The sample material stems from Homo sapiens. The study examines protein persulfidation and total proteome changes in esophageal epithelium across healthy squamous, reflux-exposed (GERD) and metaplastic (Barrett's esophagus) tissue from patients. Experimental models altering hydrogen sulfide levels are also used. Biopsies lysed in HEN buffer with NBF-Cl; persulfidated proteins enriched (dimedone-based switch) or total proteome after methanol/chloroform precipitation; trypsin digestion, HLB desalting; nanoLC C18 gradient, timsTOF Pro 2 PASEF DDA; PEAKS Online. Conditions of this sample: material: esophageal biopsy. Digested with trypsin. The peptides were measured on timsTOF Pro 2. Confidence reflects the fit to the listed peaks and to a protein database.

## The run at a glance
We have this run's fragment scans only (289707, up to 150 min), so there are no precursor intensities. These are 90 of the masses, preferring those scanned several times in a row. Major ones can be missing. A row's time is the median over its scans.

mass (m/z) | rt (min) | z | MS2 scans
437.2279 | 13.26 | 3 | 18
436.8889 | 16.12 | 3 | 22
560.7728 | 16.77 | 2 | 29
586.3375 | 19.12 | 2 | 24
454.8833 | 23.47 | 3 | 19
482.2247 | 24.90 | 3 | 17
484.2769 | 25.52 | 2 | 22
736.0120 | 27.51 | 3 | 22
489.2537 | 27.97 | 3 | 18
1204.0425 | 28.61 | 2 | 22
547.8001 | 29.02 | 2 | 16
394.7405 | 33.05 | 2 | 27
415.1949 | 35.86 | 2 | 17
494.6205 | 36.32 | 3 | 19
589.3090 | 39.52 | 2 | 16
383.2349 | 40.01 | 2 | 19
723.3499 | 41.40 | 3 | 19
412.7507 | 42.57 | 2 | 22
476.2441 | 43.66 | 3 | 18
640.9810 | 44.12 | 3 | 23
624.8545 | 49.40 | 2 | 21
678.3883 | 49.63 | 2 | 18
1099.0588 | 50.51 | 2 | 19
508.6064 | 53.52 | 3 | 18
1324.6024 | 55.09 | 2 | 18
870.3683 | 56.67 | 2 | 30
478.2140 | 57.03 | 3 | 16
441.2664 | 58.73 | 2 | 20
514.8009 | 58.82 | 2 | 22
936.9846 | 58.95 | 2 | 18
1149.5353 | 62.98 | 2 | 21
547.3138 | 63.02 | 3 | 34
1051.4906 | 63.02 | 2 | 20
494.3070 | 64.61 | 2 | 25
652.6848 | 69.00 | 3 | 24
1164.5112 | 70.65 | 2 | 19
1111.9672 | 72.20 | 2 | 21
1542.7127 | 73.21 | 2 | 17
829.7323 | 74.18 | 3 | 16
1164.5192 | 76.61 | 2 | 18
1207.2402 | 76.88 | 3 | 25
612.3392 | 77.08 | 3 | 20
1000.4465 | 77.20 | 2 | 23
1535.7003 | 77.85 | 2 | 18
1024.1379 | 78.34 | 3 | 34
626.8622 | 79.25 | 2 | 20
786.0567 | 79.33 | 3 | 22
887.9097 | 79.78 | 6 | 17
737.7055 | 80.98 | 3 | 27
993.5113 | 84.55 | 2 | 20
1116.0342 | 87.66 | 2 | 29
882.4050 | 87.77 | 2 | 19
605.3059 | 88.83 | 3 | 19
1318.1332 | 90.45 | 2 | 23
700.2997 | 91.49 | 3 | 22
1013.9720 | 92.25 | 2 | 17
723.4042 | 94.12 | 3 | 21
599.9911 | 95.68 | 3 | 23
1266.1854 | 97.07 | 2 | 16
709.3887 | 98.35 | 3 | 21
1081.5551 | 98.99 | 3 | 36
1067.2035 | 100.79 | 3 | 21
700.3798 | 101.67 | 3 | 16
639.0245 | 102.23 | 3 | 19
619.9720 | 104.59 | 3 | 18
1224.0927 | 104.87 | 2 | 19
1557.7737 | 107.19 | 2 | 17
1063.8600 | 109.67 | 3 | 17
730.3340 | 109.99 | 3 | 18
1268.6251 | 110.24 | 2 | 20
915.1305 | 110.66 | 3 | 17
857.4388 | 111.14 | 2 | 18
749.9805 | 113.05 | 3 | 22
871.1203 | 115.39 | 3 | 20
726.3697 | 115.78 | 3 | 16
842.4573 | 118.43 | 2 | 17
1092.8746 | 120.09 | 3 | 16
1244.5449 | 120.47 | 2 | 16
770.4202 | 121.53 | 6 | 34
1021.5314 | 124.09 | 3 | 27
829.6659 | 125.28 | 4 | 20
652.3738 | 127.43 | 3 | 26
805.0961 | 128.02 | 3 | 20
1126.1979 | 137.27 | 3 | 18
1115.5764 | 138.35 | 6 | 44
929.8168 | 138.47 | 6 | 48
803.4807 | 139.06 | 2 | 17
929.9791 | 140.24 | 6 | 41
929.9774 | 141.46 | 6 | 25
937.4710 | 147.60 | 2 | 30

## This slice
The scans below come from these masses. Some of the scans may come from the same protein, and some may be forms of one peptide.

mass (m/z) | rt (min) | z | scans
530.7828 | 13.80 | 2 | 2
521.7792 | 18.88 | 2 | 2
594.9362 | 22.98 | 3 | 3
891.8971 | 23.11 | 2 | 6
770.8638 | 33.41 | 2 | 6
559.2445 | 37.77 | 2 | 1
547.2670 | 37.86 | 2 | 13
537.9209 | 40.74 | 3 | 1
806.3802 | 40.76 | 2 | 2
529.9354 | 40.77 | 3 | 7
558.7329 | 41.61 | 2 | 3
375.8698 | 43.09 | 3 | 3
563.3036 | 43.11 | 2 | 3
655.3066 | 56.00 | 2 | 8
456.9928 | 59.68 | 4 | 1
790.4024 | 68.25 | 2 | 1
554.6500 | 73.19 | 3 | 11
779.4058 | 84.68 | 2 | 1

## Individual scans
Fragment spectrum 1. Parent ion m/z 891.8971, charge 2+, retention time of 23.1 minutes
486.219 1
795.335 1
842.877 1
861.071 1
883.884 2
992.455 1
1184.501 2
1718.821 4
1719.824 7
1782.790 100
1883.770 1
Likeliest peptide: LQDEIQNM[Oxidation]KEEM[Dioxidation]AR
Posterior probability: 35%
Also possible: something else - 65%
Protein: Vimentin (VIM, P08670), if the peptide is right
Interpreted peaks:
1184.501 y9
486.219 b4
1782.790 precursor

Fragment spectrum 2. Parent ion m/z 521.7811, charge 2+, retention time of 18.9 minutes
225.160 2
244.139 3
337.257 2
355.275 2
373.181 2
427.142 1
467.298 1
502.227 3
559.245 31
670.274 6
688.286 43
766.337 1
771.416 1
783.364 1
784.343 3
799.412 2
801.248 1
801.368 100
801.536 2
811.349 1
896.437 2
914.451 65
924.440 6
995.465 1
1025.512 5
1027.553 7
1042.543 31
Likeliest peptide: KLLEGEES[Dehydrated]R
Posterior probability: 85%
Also possible: something else - 15%
Protein: Vimentin (VIM, P08670) (or a close relative)
Interpreted peaks:
244.139 y2 +S[Dehydrated]R
373.181 y3 +E
502.227 y4 +E
559.245 y5 +G
688.286 y6 +E
801.368 y7 +L
914.451 y8 +L
799.412 b7
670.274 y6-18
783.364 y7-18
784.343 y7-17
896.437 y8-18
225.160 b2-17
337.257 b3-18
771.416 a7
1042.543 precursor

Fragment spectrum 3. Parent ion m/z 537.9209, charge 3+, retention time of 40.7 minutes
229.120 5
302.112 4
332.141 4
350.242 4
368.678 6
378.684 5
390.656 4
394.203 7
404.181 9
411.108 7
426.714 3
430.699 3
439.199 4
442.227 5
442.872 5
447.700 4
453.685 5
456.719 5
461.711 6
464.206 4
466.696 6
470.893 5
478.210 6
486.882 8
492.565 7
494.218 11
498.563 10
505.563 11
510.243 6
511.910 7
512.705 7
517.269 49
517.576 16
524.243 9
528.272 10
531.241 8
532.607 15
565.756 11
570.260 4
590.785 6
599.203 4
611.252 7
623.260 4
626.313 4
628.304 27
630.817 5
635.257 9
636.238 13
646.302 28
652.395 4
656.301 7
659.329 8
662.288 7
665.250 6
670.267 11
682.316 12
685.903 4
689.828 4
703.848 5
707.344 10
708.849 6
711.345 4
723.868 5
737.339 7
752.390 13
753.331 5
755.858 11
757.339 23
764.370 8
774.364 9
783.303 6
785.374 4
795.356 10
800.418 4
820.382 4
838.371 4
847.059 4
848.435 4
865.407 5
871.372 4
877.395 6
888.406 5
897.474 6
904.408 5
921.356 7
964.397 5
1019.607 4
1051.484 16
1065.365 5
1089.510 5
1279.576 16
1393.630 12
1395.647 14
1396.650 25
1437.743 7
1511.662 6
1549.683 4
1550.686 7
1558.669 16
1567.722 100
Likeliest peptide: TNEKVELQELNDR with an aluminium ion in place of three protons (+23.958 Da); the site is not settled
Posterior probability: 30%
Also possible: something else - 70%
Protein: Vimentin (VIM, P08670) (or a close relative), if the peptide is right
Interpreted peaks:
404.181 y3 +NDR
517.269 y4 +L
670.267 y5 +E[Cation:Al]
570.260 y9^2
1396.650 y11 +EK
755.858 y12^2 +N
390.656 y6-18^2
447.700 y7-17^2
689.828 y11-18^2

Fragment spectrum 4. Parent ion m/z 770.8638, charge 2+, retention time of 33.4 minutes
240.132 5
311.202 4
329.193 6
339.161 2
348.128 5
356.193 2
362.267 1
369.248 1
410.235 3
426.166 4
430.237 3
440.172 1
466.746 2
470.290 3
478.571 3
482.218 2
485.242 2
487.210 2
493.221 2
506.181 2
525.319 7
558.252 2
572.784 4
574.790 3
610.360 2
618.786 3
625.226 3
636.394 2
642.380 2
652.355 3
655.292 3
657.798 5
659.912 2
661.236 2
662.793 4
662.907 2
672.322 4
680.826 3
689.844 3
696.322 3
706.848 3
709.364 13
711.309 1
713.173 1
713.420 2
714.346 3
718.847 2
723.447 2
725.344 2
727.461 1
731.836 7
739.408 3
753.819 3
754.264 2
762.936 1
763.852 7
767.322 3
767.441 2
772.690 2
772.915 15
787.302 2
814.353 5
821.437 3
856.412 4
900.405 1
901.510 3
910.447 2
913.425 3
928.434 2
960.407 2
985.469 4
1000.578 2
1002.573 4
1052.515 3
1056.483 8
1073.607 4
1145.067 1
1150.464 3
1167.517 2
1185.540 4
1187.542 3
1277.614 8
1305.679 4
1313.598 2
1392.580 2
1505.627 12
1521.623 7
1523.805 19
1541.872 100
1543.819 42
Likeliest peptide: not identified

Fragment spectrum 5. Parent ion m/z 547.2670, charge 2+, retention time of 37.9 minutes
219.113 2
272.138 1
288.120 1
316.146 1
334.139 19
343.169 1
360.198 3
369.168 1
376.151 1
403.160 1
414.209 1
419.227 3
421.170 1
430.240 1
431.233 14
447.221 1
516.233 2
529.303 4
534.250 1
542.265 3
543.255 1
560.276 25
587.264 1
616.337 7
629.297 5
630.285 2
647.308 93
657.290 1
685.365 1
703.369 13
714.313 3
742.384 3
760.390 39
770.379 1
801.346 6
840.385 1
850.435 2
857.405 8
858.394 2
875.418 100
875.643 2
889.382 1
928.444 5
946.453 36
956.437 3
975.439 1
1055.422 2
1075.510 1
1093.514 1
Likeliest peptide: FADLSEAANR
Posterior probability: 99%
Also possible: nothing close
Protein: Vimentin (VIM, P08670)
Interpreted peaks:
360.198 y3 +ANR
431.233 y4 +A
560.276 y5 +E
647.308 y6 +S
760.390 y7 +L
875.418 y8 +D
946.453 y9 +A
219.113 b2 +FA
334.139 b3 +D
447.221 b4 +L
534.250 b5 +S
343.169 y3-17
414.209 y4-17
542.265 y5-18
543.255 y5-17
629.297 y6-18
630.285 y6-17
742.384 y7-18
857.405 y8-18
858.394 y8-17
928.444 y9-18
419.227 a4
288.120 internal SEA
316.146 internal DLS

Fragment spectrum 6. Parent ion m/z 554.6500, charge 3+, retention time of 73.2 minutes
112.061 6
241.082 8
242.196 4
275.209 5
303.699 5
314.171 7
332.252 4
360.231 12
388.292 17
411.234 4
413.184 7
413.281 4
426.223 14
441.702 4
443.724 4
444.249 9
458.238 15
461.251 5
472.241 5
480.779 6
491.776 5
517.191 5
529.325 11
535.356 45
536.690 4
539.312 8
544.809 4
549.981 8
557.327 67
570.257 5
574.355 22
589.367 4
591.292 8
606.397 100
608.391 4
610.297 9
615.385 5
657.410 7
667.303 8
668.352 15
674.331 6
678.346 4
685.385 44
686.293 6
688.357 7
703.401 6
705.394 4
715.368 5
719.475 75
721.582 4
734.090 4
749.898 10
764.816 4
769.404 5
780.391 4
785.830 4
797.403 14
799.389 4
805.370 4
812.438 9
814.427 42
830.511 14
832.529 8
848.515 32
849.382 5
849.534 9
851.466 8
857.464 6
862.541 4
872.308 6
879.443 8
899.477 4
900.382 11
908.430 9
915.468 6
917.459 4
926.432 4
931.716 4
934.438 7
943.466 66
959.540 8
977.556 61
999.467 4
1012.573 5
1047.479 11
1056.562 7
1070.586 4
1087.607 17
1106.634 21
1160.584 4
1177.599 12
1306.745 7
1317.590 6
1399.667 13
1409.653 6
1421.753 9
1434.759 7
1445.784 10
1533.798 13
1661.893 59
Likeliest peptide: KVESLQEEIAFLKK
Posterior probability: 99%
Also possible: nothing close
Protein: Vimentin (VIM, P08670)
Interpreted peaks:
275.209 y2 +KK
388.292 y3 +L
535.356 y4 +F
606.397 y5 +A
303.699 y5^2
719.475 y6 +I
848.515 y7 +E
977.556 y8 +E
1434.759 y12
444.249 b4
557.327 b5 +L
685.385 b6 +Q
814.427 b7 +E
943.466 b8 +E
472.241 b8^2
1056.562 b9 +I
589.367 y5-17
830.511 y7-18
959.540 y8-18
480.779 y8-17^2
1087.607 y9-18
544.809 y9-17^2
539.312 b5-18
668.352 b6-17
797.403 b7-17
926.432 b8-17
749.898 b13-17^2
915.468 a8
314.171 internal EIA

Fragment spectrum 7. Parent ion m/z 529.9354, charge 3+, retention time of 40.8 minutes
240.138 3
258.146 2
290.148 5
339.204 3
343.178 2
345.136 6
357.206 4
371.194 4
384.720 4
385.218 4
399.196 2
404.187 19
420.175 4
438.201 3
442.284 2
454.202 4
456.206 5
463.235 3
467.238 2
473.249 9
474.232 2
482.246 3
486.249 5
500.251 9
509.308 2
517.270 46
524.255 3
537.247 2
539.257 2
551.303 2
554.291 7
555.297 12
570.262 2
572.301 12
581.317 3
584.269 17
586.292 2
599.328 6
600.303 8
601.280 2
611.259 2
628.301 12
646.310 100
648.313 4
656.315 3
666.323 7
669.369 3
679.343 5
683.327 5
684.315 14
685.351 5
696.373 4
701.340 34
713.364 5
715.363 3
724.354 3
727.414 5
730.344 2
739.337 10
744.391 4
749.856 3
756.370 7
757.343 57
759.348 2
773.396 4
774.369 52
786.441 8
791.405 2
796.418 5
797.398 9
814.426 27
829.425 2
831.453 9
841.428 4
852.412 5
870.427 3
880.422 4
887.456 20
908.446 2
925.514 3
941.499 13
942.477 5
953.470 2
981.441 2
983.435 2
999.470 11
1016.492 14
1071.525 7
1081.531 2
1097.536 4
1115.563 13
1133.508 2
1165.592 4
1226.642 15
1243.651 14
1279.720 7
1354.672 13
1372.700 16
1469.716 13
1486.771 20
Likeliest peptide: TNEKVELQELNDR
Posterior probability: 99%
Also possible: nothing close
Protein: Vimentin (VIM, P08670) (or a close relative)
Interpreted peaks:
290.148 y2 +DR
404.187 y3 +N
517.270 y4 +L
646.310 y5 +E
774.369 y6 +Q
887.456 y7 +L
1016.492 y8 +E
1115.563 y9 +V
1243.651 y10 +K
1372.700 y11 +E
345.136 b3 +TNE
572.301 b5 +KV
701.340 b6 +E
814.426 b7 +L
942.477 b8 +Q
1071.525 b9 +E
500.251 y4-17
628.301 y5-18
756.370 y6-18
757.343 y6-17
870.427 y7-17
999.470 y8-17
1097.536 y9-18
1226.642 y10-17
1354.672 y11-18
1469.716 y12-17
456.206 b4-17
554.291 b5-18
683.327 b6-18
684.315 b6-17
796.418 b7-18
797.398 b7-17
399.196 b7-17^2
463.235 b8-17^2
524.255 precursor-17^3

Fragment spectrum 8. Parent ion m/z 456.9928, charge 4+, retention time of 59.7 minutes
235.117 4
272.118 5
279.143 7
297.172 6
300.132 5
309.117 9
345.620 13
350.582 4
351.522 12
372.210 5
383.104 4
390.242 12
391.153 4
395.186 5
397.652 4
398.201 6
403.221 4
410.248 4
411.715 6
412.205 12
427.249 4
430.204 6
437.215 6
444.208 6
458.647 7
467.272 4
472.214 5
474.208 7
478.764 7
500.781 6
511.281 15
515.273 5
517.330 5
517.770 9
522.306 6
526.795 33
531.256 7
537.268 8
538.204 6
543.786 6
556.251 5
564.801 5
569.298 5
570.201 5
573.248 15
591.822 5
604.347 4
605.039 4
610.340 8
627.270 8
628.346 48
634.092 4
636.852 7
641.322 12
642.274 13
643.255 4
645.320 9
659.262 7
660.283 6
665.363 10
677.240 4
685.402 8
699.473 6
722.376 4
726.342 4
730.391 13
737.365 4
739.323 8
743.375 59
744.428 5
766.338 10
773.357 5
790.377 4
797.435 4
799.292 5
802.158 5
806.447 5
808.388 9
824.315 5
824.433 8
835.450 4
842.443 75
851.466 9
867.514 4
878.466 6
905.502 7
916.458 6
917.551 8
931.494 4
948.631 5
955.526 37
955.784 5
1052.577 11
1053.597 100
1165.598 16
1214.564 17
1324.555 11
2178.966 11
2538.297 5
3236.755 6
Likeliest peptide: ETNLDSLPLVDTHSKR
Posterior probability: 99%
Also possible: nothing close
Protein: Vimentin (VIM, P08670)
Interpreted peaks:
390.242 y3 +SKR
628.346 y5 +TH
743.375 y6 +D
842.443 y7 +V
955.526 y8 +L
1052.577 y9 +P
526.795 y9^2
573.248 b5
660.283 b6 +S
773.357 b7 +L
610.340 y5-18
726.342 y6-17
824.433 y7-18
642.274 b6-18
643.255 b6-17
444.208 internal TNLD

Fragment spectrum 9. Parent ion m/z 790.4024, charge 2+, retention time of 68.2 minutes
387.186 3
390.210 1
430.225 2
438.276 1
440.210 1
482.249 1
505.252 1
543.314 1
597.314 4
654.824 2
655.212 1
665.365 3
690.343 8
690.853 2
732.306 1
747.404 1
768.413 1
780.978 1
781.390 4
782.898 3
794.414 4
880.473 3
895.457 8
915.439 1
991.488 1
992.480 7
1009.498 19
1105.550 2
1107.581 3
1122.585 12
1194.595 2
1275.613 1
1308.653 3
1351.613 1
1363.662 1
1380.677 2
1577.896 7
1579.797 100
Likeliest peptide: SLADAINTEFKNTR
Posterior probability: 99%
Also possible: nothing close
Protein: Vimentin (VIM, P08670)
Interpreted peaks:
390.210 y3 +NTR
665.365 y5 +FK
794.414 y6 +E
895.457 y7 +T
1009.498 y8 +N
505.252 y8^2
1122.585 y9 +I
597.314 y10^2 +A
1308.653 y11 +D
654.824 y11^2
690.343 y12^2 +A
387.186 b4
915.439 b9
991.488 y8-18
992.480 y8-17
1105.550 y9-17
440.210 b5-18
781.390 precursor-18^2
1579.797 precursor

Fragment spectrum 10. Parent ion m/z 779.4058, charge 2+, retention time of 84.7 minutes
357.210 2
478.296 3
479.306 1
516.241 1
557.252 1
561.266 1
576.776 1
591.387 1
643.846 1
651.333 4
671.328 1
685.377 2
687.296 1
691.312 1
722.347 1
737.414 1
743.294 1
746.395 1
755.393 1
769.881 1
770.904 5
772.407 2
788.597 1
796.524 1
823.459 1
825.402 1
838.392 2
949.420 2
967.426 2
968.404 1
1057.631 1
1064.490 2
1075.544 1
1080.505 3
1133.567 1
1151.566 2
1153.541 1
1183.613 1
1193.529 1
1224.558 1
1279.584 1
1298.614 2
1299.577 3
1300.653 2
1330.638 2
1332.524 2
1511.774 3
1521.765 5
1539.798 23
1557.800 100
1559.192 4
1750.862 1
Likeliest peptide: KVESLQEEIAFLK and an aluminium ion in place of three protons (+23.958 Da), position not fixed by the fragments
Posterior probability: 40%
Also possible: something else - 60%
Protein: Vimentin (VIM, P08670), if the peptide is right
Interpreted peaks:
478.296 y4
591.387 y5 +I
1330.638 y11
357.210 b3 +KVE
685.377 b6 +SLQ
838.392 b7 +E[Cation:Al]
967.426 b8 +E
1080.505 b9 +I
1151.566 b10 +A
1298.614 b11 +F
1183.613 y10-18
949.420 b8-18
770.904 precursor-17^2
1557.800 precursor

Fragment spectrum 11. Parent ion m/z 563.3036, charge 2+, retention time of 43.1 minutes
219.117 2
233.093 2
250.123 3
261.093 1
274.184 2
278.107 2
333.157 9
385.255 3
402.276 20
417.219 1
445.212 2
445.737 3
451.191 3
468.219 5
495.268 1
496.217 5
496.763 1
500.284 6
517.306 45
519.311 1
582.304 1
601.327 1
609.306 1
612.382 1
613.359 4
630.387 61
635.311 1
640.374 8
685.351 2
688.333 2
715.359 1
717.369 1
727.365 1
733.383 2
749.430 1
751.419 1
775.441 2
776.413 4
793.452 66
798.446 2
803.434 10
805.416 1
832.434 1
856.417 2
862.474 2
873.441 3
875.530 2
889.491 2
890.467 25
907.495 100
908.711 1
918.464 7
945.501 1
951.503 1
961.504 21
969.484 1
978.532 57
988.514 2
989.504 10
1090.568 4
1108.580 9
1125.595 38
Likeliest peptide: FANYIDKVR
Posterior probability: 99%
Also possible: nothing close
Protein: Vimentin (VIM, P08670)
Interpreted peaks:
274.184 y2 +VR
402.276 y3 +K
517.306 y4 +D
630.387 y5 +I
793.452 y6 +Y
907.495 y7 +N
978.532 y8 +A
219.117 b2 +FA
333.157 b3 +N
496.217 b4 +Y
609.306 b5 +I
951.503 b8 +DKV
385.255 y3-17
500.284 y4-17
612.382 y5-18
613.359 y5-17
775.441 y6-18
889.491 y7-18
890.467 y7-17
445.737 y7-17^2
961.504 y8-17
468.219 a4
1125.595 precursor

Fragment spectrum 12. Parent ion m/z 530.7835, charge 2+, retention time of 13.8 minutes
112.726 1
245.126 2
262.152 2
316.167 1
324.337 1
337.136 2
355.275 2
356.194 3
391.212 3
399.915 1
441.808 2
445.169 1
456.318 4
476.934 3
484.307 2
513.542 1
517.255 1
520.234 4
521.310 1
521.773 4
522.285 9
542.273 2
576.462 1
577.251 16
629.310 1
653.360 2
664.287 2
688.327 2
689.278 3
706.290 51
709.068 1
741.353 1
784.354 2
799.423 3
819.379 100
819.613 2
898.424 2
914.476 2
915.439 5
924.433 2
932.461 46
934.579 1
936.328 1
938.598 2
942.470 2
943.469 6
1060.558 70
Against scan 2, the neutral mass is about 18.00 Da heavier. The peaks in common include scan 2's b7. Shifted by that mass: that scan's y2 to 262.152, y4 to 520.234, y5 to 577.251, y6 to 706.290, y7 to 819.379.
Likeliest peptide: KLLEGEESR
Posterior probability: 99%
Also possible: nothing close
Protein: Vimentin (VIM, P08670) (or a close relative)
Interpreted peaks:
262.152 y2 +SR
520.234 y4 +EE
577.251 y5 +G
706.290 y6 +E
819.379 y7 +L
932.461 y8 +L
355.275 b3 +KLL
484.307 b4 +E
799.423 b7 +GEE
245.126 y2-17
689.278 y6-17
914.476 y8-18
915.439 y8-17
653.360 b6-17
391.212 b7-18^2
456.318 a4
521.773 precursor-18^2
1060.558 precursor

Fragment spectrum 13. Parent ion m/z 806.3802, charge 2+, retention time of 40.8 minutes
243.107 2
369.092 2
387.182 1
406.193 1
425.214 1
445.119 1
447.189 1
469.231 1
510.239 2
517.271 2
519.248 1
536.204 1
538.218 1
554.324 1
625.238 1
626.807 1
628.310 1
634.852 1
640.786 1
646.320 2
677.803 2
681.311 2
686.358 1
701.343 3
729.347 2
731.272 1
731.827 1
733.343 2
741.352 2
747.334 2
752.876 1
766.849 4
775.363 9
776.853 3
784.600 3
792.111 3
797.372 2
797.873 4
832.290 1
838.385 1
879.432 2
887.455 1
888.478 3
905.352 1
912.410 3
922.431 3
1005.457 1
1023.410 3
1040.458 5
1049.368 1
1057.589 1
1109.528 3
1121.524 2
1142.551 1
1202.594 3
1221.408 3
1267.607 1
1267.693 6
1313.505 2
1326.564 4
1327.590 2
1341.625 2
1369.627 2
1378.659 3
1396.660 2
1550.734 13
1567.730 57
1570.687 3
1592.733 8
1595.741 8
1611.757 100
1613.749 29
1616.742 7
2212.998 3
Likeliest peptide: TNEKVELQELNDR with an aluminium ion in place of three protons (+23.958 Da); the site is not settled
Posterior probability: 40%
Also possible: something else - 60%
Protein: Vimentin (VIM, P08670) (or a close relative), if the peptide is right
Interpreted peaks:
517.271 y4
887.455 y7 +LQE
1040.458 y8 +E[Cation:Al]
1267.607 y10 +KV
1396.660 y11 +E
838.385 b7
1378.659 y11-18
797.372 precursor-18^2
797.873 precursor-17^2
1611.757 precursor

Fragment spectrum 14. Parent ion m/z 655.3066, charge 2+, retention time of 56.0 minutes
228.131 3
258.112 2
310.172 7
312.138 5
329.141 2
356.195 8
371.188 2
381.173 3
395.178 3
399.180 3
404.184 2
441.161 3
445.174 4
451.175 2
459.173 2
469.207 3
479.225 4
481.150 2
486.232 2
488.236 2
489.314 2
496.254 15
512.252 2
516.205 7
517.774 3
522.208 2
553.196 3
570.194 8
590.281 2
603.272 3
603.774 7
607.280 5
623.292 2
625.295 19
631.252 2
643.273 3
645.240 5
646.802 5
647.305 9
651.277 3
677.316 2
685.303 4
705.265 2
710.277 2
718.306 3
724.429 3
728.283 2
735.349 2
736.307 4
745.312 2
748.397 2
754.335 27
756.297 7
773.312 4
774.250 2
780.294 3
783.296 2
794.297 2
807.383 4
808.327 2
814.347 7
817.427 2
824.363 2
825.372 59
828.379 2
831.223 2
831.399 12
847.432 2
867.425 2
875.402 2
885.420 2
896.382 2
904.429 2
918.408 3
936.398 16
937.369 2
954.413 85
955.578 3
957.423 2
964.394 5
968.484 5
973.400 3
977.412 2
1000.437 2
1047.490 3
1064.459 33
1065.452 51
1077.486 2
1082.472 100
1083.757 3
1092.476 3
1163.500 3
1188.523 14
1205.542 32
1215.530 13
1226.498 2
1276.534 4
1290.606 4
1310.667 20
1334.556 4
Likeliest peptide: NLQEAEEWYK
Posterior probability: 99%
Also possible: nothing close
Protein: Vimentin (VIM, P08670) (or a close relative)
Interpreted peaks:
310.172 y2 +YK
496.254 y3 +W
625.295 y4 +E
754.335 y5 +E
825.372 y6 +A
954.413 y7 +E
1082.472 y8 +Q
228.131 b2 +NL
356.195 b3 +Q
685.303 b6 +EAE
814.347 b7 +E
1000.437 b8 +W
1163.500 b9 +Y
479.225 y3-17
607.280 y4-18
807.383 y6-18
404.184 y6-18^2
936.398 y7-18
937.369 y7-17
469.207 y7-17^2
1064.459 y8-18
1065.452 y8-17
646.802 precursor-17^2
329.141 internal QEA
371.188 internal LQE
516.205 internal AEEW

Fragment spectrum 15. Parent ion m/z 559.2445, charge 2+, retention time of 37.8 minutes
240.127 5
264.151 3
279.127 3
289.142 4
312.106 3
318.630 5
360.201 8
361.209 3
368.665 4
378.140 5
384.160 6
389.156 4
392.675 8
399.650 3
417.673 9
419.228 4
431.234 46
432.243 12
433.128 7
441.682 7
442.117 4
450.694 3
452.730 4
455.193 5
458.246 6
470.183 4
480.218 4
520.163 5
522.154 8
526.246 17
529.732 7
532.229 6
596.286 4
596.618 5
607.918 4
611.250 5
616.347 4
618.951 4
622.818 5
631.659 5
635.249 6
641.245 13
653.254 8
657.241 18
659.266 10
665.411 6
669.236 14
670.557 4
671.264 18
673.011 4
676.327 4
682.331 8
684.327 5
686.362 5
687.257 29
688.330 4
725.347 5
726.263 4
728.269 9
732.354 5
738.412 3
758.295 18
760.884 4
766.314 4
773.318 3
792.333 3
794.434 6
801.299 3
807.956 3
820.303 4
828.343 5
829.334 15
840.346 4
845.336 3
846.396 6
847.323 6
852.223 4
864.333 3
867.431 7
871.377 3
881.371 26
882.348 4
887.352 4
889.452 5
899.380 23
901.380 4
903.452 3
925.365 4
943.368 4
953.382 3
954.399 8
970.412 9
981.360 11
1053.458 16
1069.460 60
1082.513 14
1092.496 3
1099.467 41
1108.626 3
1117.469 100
Compared with scan 5, this peptide measures about 23.95 Da heavier. Recurring here: that scan's y3 and y4. Shifted by that mass: that scan's y6 to 671.264, y8 to 899.380, y9 to 970.412.
Likeliest peptide: FADLSEAANR plus an aluminium ion in place of three protons (+23.958 Da), site not determined
Posterior probability: 90%
Also possible: nothing close
Protein: Vimentin (VIM, P08670)
Interpreted peaks:
360.201 y3 +ANR
431.234 y4 +A
671.264 y6 +SE[Cation:Al]
392.675 y7^2 +L
899.380 y8 +D
970.412 y9 +A
687.257 b6
758.295 b7 +A
829.334 b8 +A
943.368 b9 +N
653.254 y6-18
384.160 y7-17^2
881.371 y8-18
882.348 y8-17
441.682 y8-17^2
953.382 y9-17
669.236 b6-18
925.365 b9-18

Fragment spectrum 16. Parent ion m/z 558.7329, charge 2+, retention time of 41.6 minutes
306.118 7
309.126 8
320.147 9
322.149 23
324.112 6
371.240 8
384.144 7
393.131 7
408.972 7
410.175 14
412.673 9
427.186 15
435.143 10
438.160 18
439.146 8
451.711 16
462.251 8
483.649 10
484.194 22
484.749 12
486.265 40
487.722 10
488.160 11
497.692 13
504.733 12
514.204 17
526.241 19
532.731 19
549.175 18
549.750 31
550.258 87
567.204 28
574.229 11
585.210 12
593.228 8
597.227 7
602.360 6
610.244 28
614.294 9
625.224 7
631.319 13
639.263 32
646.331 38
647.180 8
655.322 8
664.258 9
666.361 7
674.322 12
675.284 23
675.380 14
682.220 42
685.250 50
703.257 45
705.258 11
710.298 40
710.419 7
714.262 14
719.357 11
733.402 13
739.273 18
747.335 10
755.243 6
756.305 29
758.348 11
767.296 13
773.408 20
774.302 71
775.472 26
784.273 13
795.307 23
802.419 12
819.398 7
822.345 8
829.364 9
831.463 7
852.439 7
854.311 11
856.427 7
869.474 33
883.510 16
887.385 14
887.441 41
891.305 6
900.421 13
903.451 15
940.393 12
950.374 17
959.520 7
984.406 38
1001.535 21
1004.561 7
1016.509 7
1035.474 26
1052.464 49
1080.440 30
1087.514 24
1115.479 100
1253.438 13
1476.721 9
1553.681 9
Likeliest peptide: DNLAEDIM[Oxidation]R with an aluminium ion in place of three protons (+23.958 Da) (unlocalised)
Posterior probability: 90%
Also possible: nothing close
Protein: Vimentin (VIM, P08670)
Interpreted peaks:
322.149 y2 +M[Oxidation]R
550.258 y4 +DI
703.257 y5 +E[Cation:Al]
774.302 y6 +A
887.385 y7 +L
567.204 b5
682.220 b6 +D
795.307 b7 +I
371.240 y3-64
486.265 y4-64
639.263 y5-64
685.250 y5-18
710.298 y6-64
756.305 y6-18
984.406 y8-17
549.175 b5-18

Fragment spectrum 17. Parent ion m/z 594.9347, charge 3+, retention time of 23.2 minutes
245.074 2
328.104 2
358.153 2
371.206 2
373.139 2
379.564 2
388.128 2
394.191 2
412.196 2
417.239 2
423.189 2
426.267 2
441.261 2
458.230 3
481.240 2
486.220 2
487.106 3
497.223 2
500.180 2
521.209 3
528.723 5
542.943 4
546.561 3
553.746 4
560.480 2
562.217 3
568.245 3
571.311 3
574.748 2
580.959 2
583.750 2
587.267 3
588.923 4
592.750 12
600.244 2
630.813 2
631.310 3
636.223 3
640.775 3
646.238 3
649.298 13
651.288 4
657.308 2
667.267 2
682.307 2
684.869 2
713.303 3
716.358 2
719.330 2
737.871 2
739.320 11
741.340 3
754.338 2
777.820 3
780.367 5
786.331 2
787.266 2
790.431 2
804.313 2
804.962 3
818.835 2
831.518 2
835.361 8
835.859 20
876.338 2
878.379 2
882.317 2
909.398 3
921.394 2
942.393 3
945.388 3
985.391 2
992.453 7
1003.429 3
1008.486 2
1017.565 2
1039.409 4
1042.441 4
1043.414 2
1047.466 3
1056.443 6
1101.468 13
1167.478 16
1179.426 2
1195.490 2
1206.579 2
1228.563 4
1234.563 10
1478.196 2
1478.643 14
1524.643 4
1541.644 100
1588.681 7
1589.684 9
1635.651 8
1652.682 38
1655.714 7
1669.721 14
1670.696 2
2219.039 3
Likeliest peptide: LQDEIQNM[Dioxidation]KEEM[Oxidation]AR
Posterior probability: 90%
Also possible: nothing close
Protein: Vimentin (VIM, P08670)
Interpreted peaks:
651.288 y5
942.393 y7 +M[Dioxidation]K
1056.443 y8 +N
528.723 y8^2
592.750 y9^2 +Q
649.298 y10^2 +I
1541.644 y12 +DE
1669.721 y13 +Q
835.361 y13^2
486.220 b4
1039.409 y8-17
1167.478 y9-17
583.750 y9-18^2
640.775 y10-17^2
1524.643 y12-17
1652.682 y13-17
588.923 precursor-18^3

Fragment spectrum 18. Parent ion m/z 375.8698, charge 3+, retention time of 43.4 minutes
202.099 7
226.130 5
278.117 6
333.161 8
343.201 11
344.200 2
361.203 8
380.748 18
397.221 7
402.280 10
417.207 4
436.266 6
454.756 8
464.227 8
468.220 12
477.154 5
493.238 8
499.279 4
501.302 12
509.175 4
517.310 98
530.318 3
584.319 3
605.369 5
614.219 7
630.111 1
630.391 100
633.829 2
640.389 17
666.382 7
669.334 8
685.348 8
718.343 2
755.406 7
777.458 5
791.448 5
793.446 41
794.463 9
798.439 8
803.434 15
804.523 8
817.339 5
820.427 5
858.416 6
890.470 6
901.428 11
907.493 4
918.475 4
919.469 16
Same neutral mass as scan 11, at another charge and at about the same time. The peaks in common include scan 11's b3, y3, y4, y5, y6 and y7.
Likeliest peptide: FANYIDKVR
Posterior probability: 99%
Also possible: nothing close
Protein: Vimentin (VIM, P08670)
Interpreted peaks:
402.280 y3 +KVR
517.310 y4 +D
630.391 y5 +I
793.446 y6 +Y
907.493 y7 +N
333.161 b3 +FAN
890.470 y7-17

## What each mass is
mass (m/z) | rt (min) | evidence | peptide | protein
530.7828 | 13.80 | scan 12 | KLLEGEESR | VIM (or a close relative)
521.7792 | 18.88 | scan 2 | KLLEGEES[Dehydrated]R | VIM (or a close relative)
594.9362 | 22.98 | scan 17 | LQDEIQNM[Dioxidation]KEEM[Oxidation]AR | VIM
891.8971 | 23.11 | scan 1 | LQDEIQNM[Oxidation]KEEM[Dioxidation]AR (only a guess) | VIM, if the peptide is right
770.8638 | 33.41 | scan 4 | no label | -
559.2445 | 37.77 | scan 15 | FADLSEAANR plus an aluminium ion in place of three protons (+23.958 Da), site not determined | VIM
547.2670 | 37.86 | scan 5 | FADLSEAANR | VIM
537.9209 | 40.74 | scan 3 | TNEKVELQELNDR, carrying an aluminium ion in place of three protons (+23.958 Da) at an undetermined site (only a guess) | VIM (or a close relative), if the peptide is right
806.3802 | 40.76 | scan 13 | TNEKVELQELNDR with an aluminium ion in place of three protons (+23.958 Da); the site is not settled (only a guess) | VIM (or a close relative), if the peptide is right
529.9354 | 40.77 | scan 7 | TNEKVELQELNDR | VIM (or a close relative)
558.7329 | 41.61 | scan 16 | DNLAEDIM[Oxidation]R with an aluminium ion in place of three protons (+23.958 Da); the site is not settled | VIM
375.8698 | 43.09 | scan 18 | FANYIDKVR | VIM
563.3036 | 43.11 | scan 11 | FANYIDKVR | VIM
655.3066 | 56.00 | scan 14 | NLQEAEEWYK | VIM (or a close relative)
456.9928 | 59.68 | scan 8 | ETNLDSLPLVDTHSKR | VIM
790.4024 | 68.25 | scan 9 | SLADAINTEFKNTR | VIM
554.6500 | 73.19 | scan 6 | KVESLQEEIAFLKK | VIM
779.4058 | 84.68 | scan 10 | KVESLQEEIAFLK and an aluminium ion in place of three protons (+23.958 Da), position not fixed by the fragments (only a guess) | VIM, if the peptide is right

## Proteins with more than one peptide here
- Scans 2, 5, 6, 7, 8, 9, 11, 12, 14, 15, 16, 17 and 18: 10 peptides of Vimentin (VIM, P08670). These scans cover residues 87-122, 176-184, 223-236, 283-292, 295-304, 365-378, 402-410 and 425-440 of its 466 residues. 3 of the peptides could also come from a close relative. Scans 1, 3, 10 and 13 may belong here too.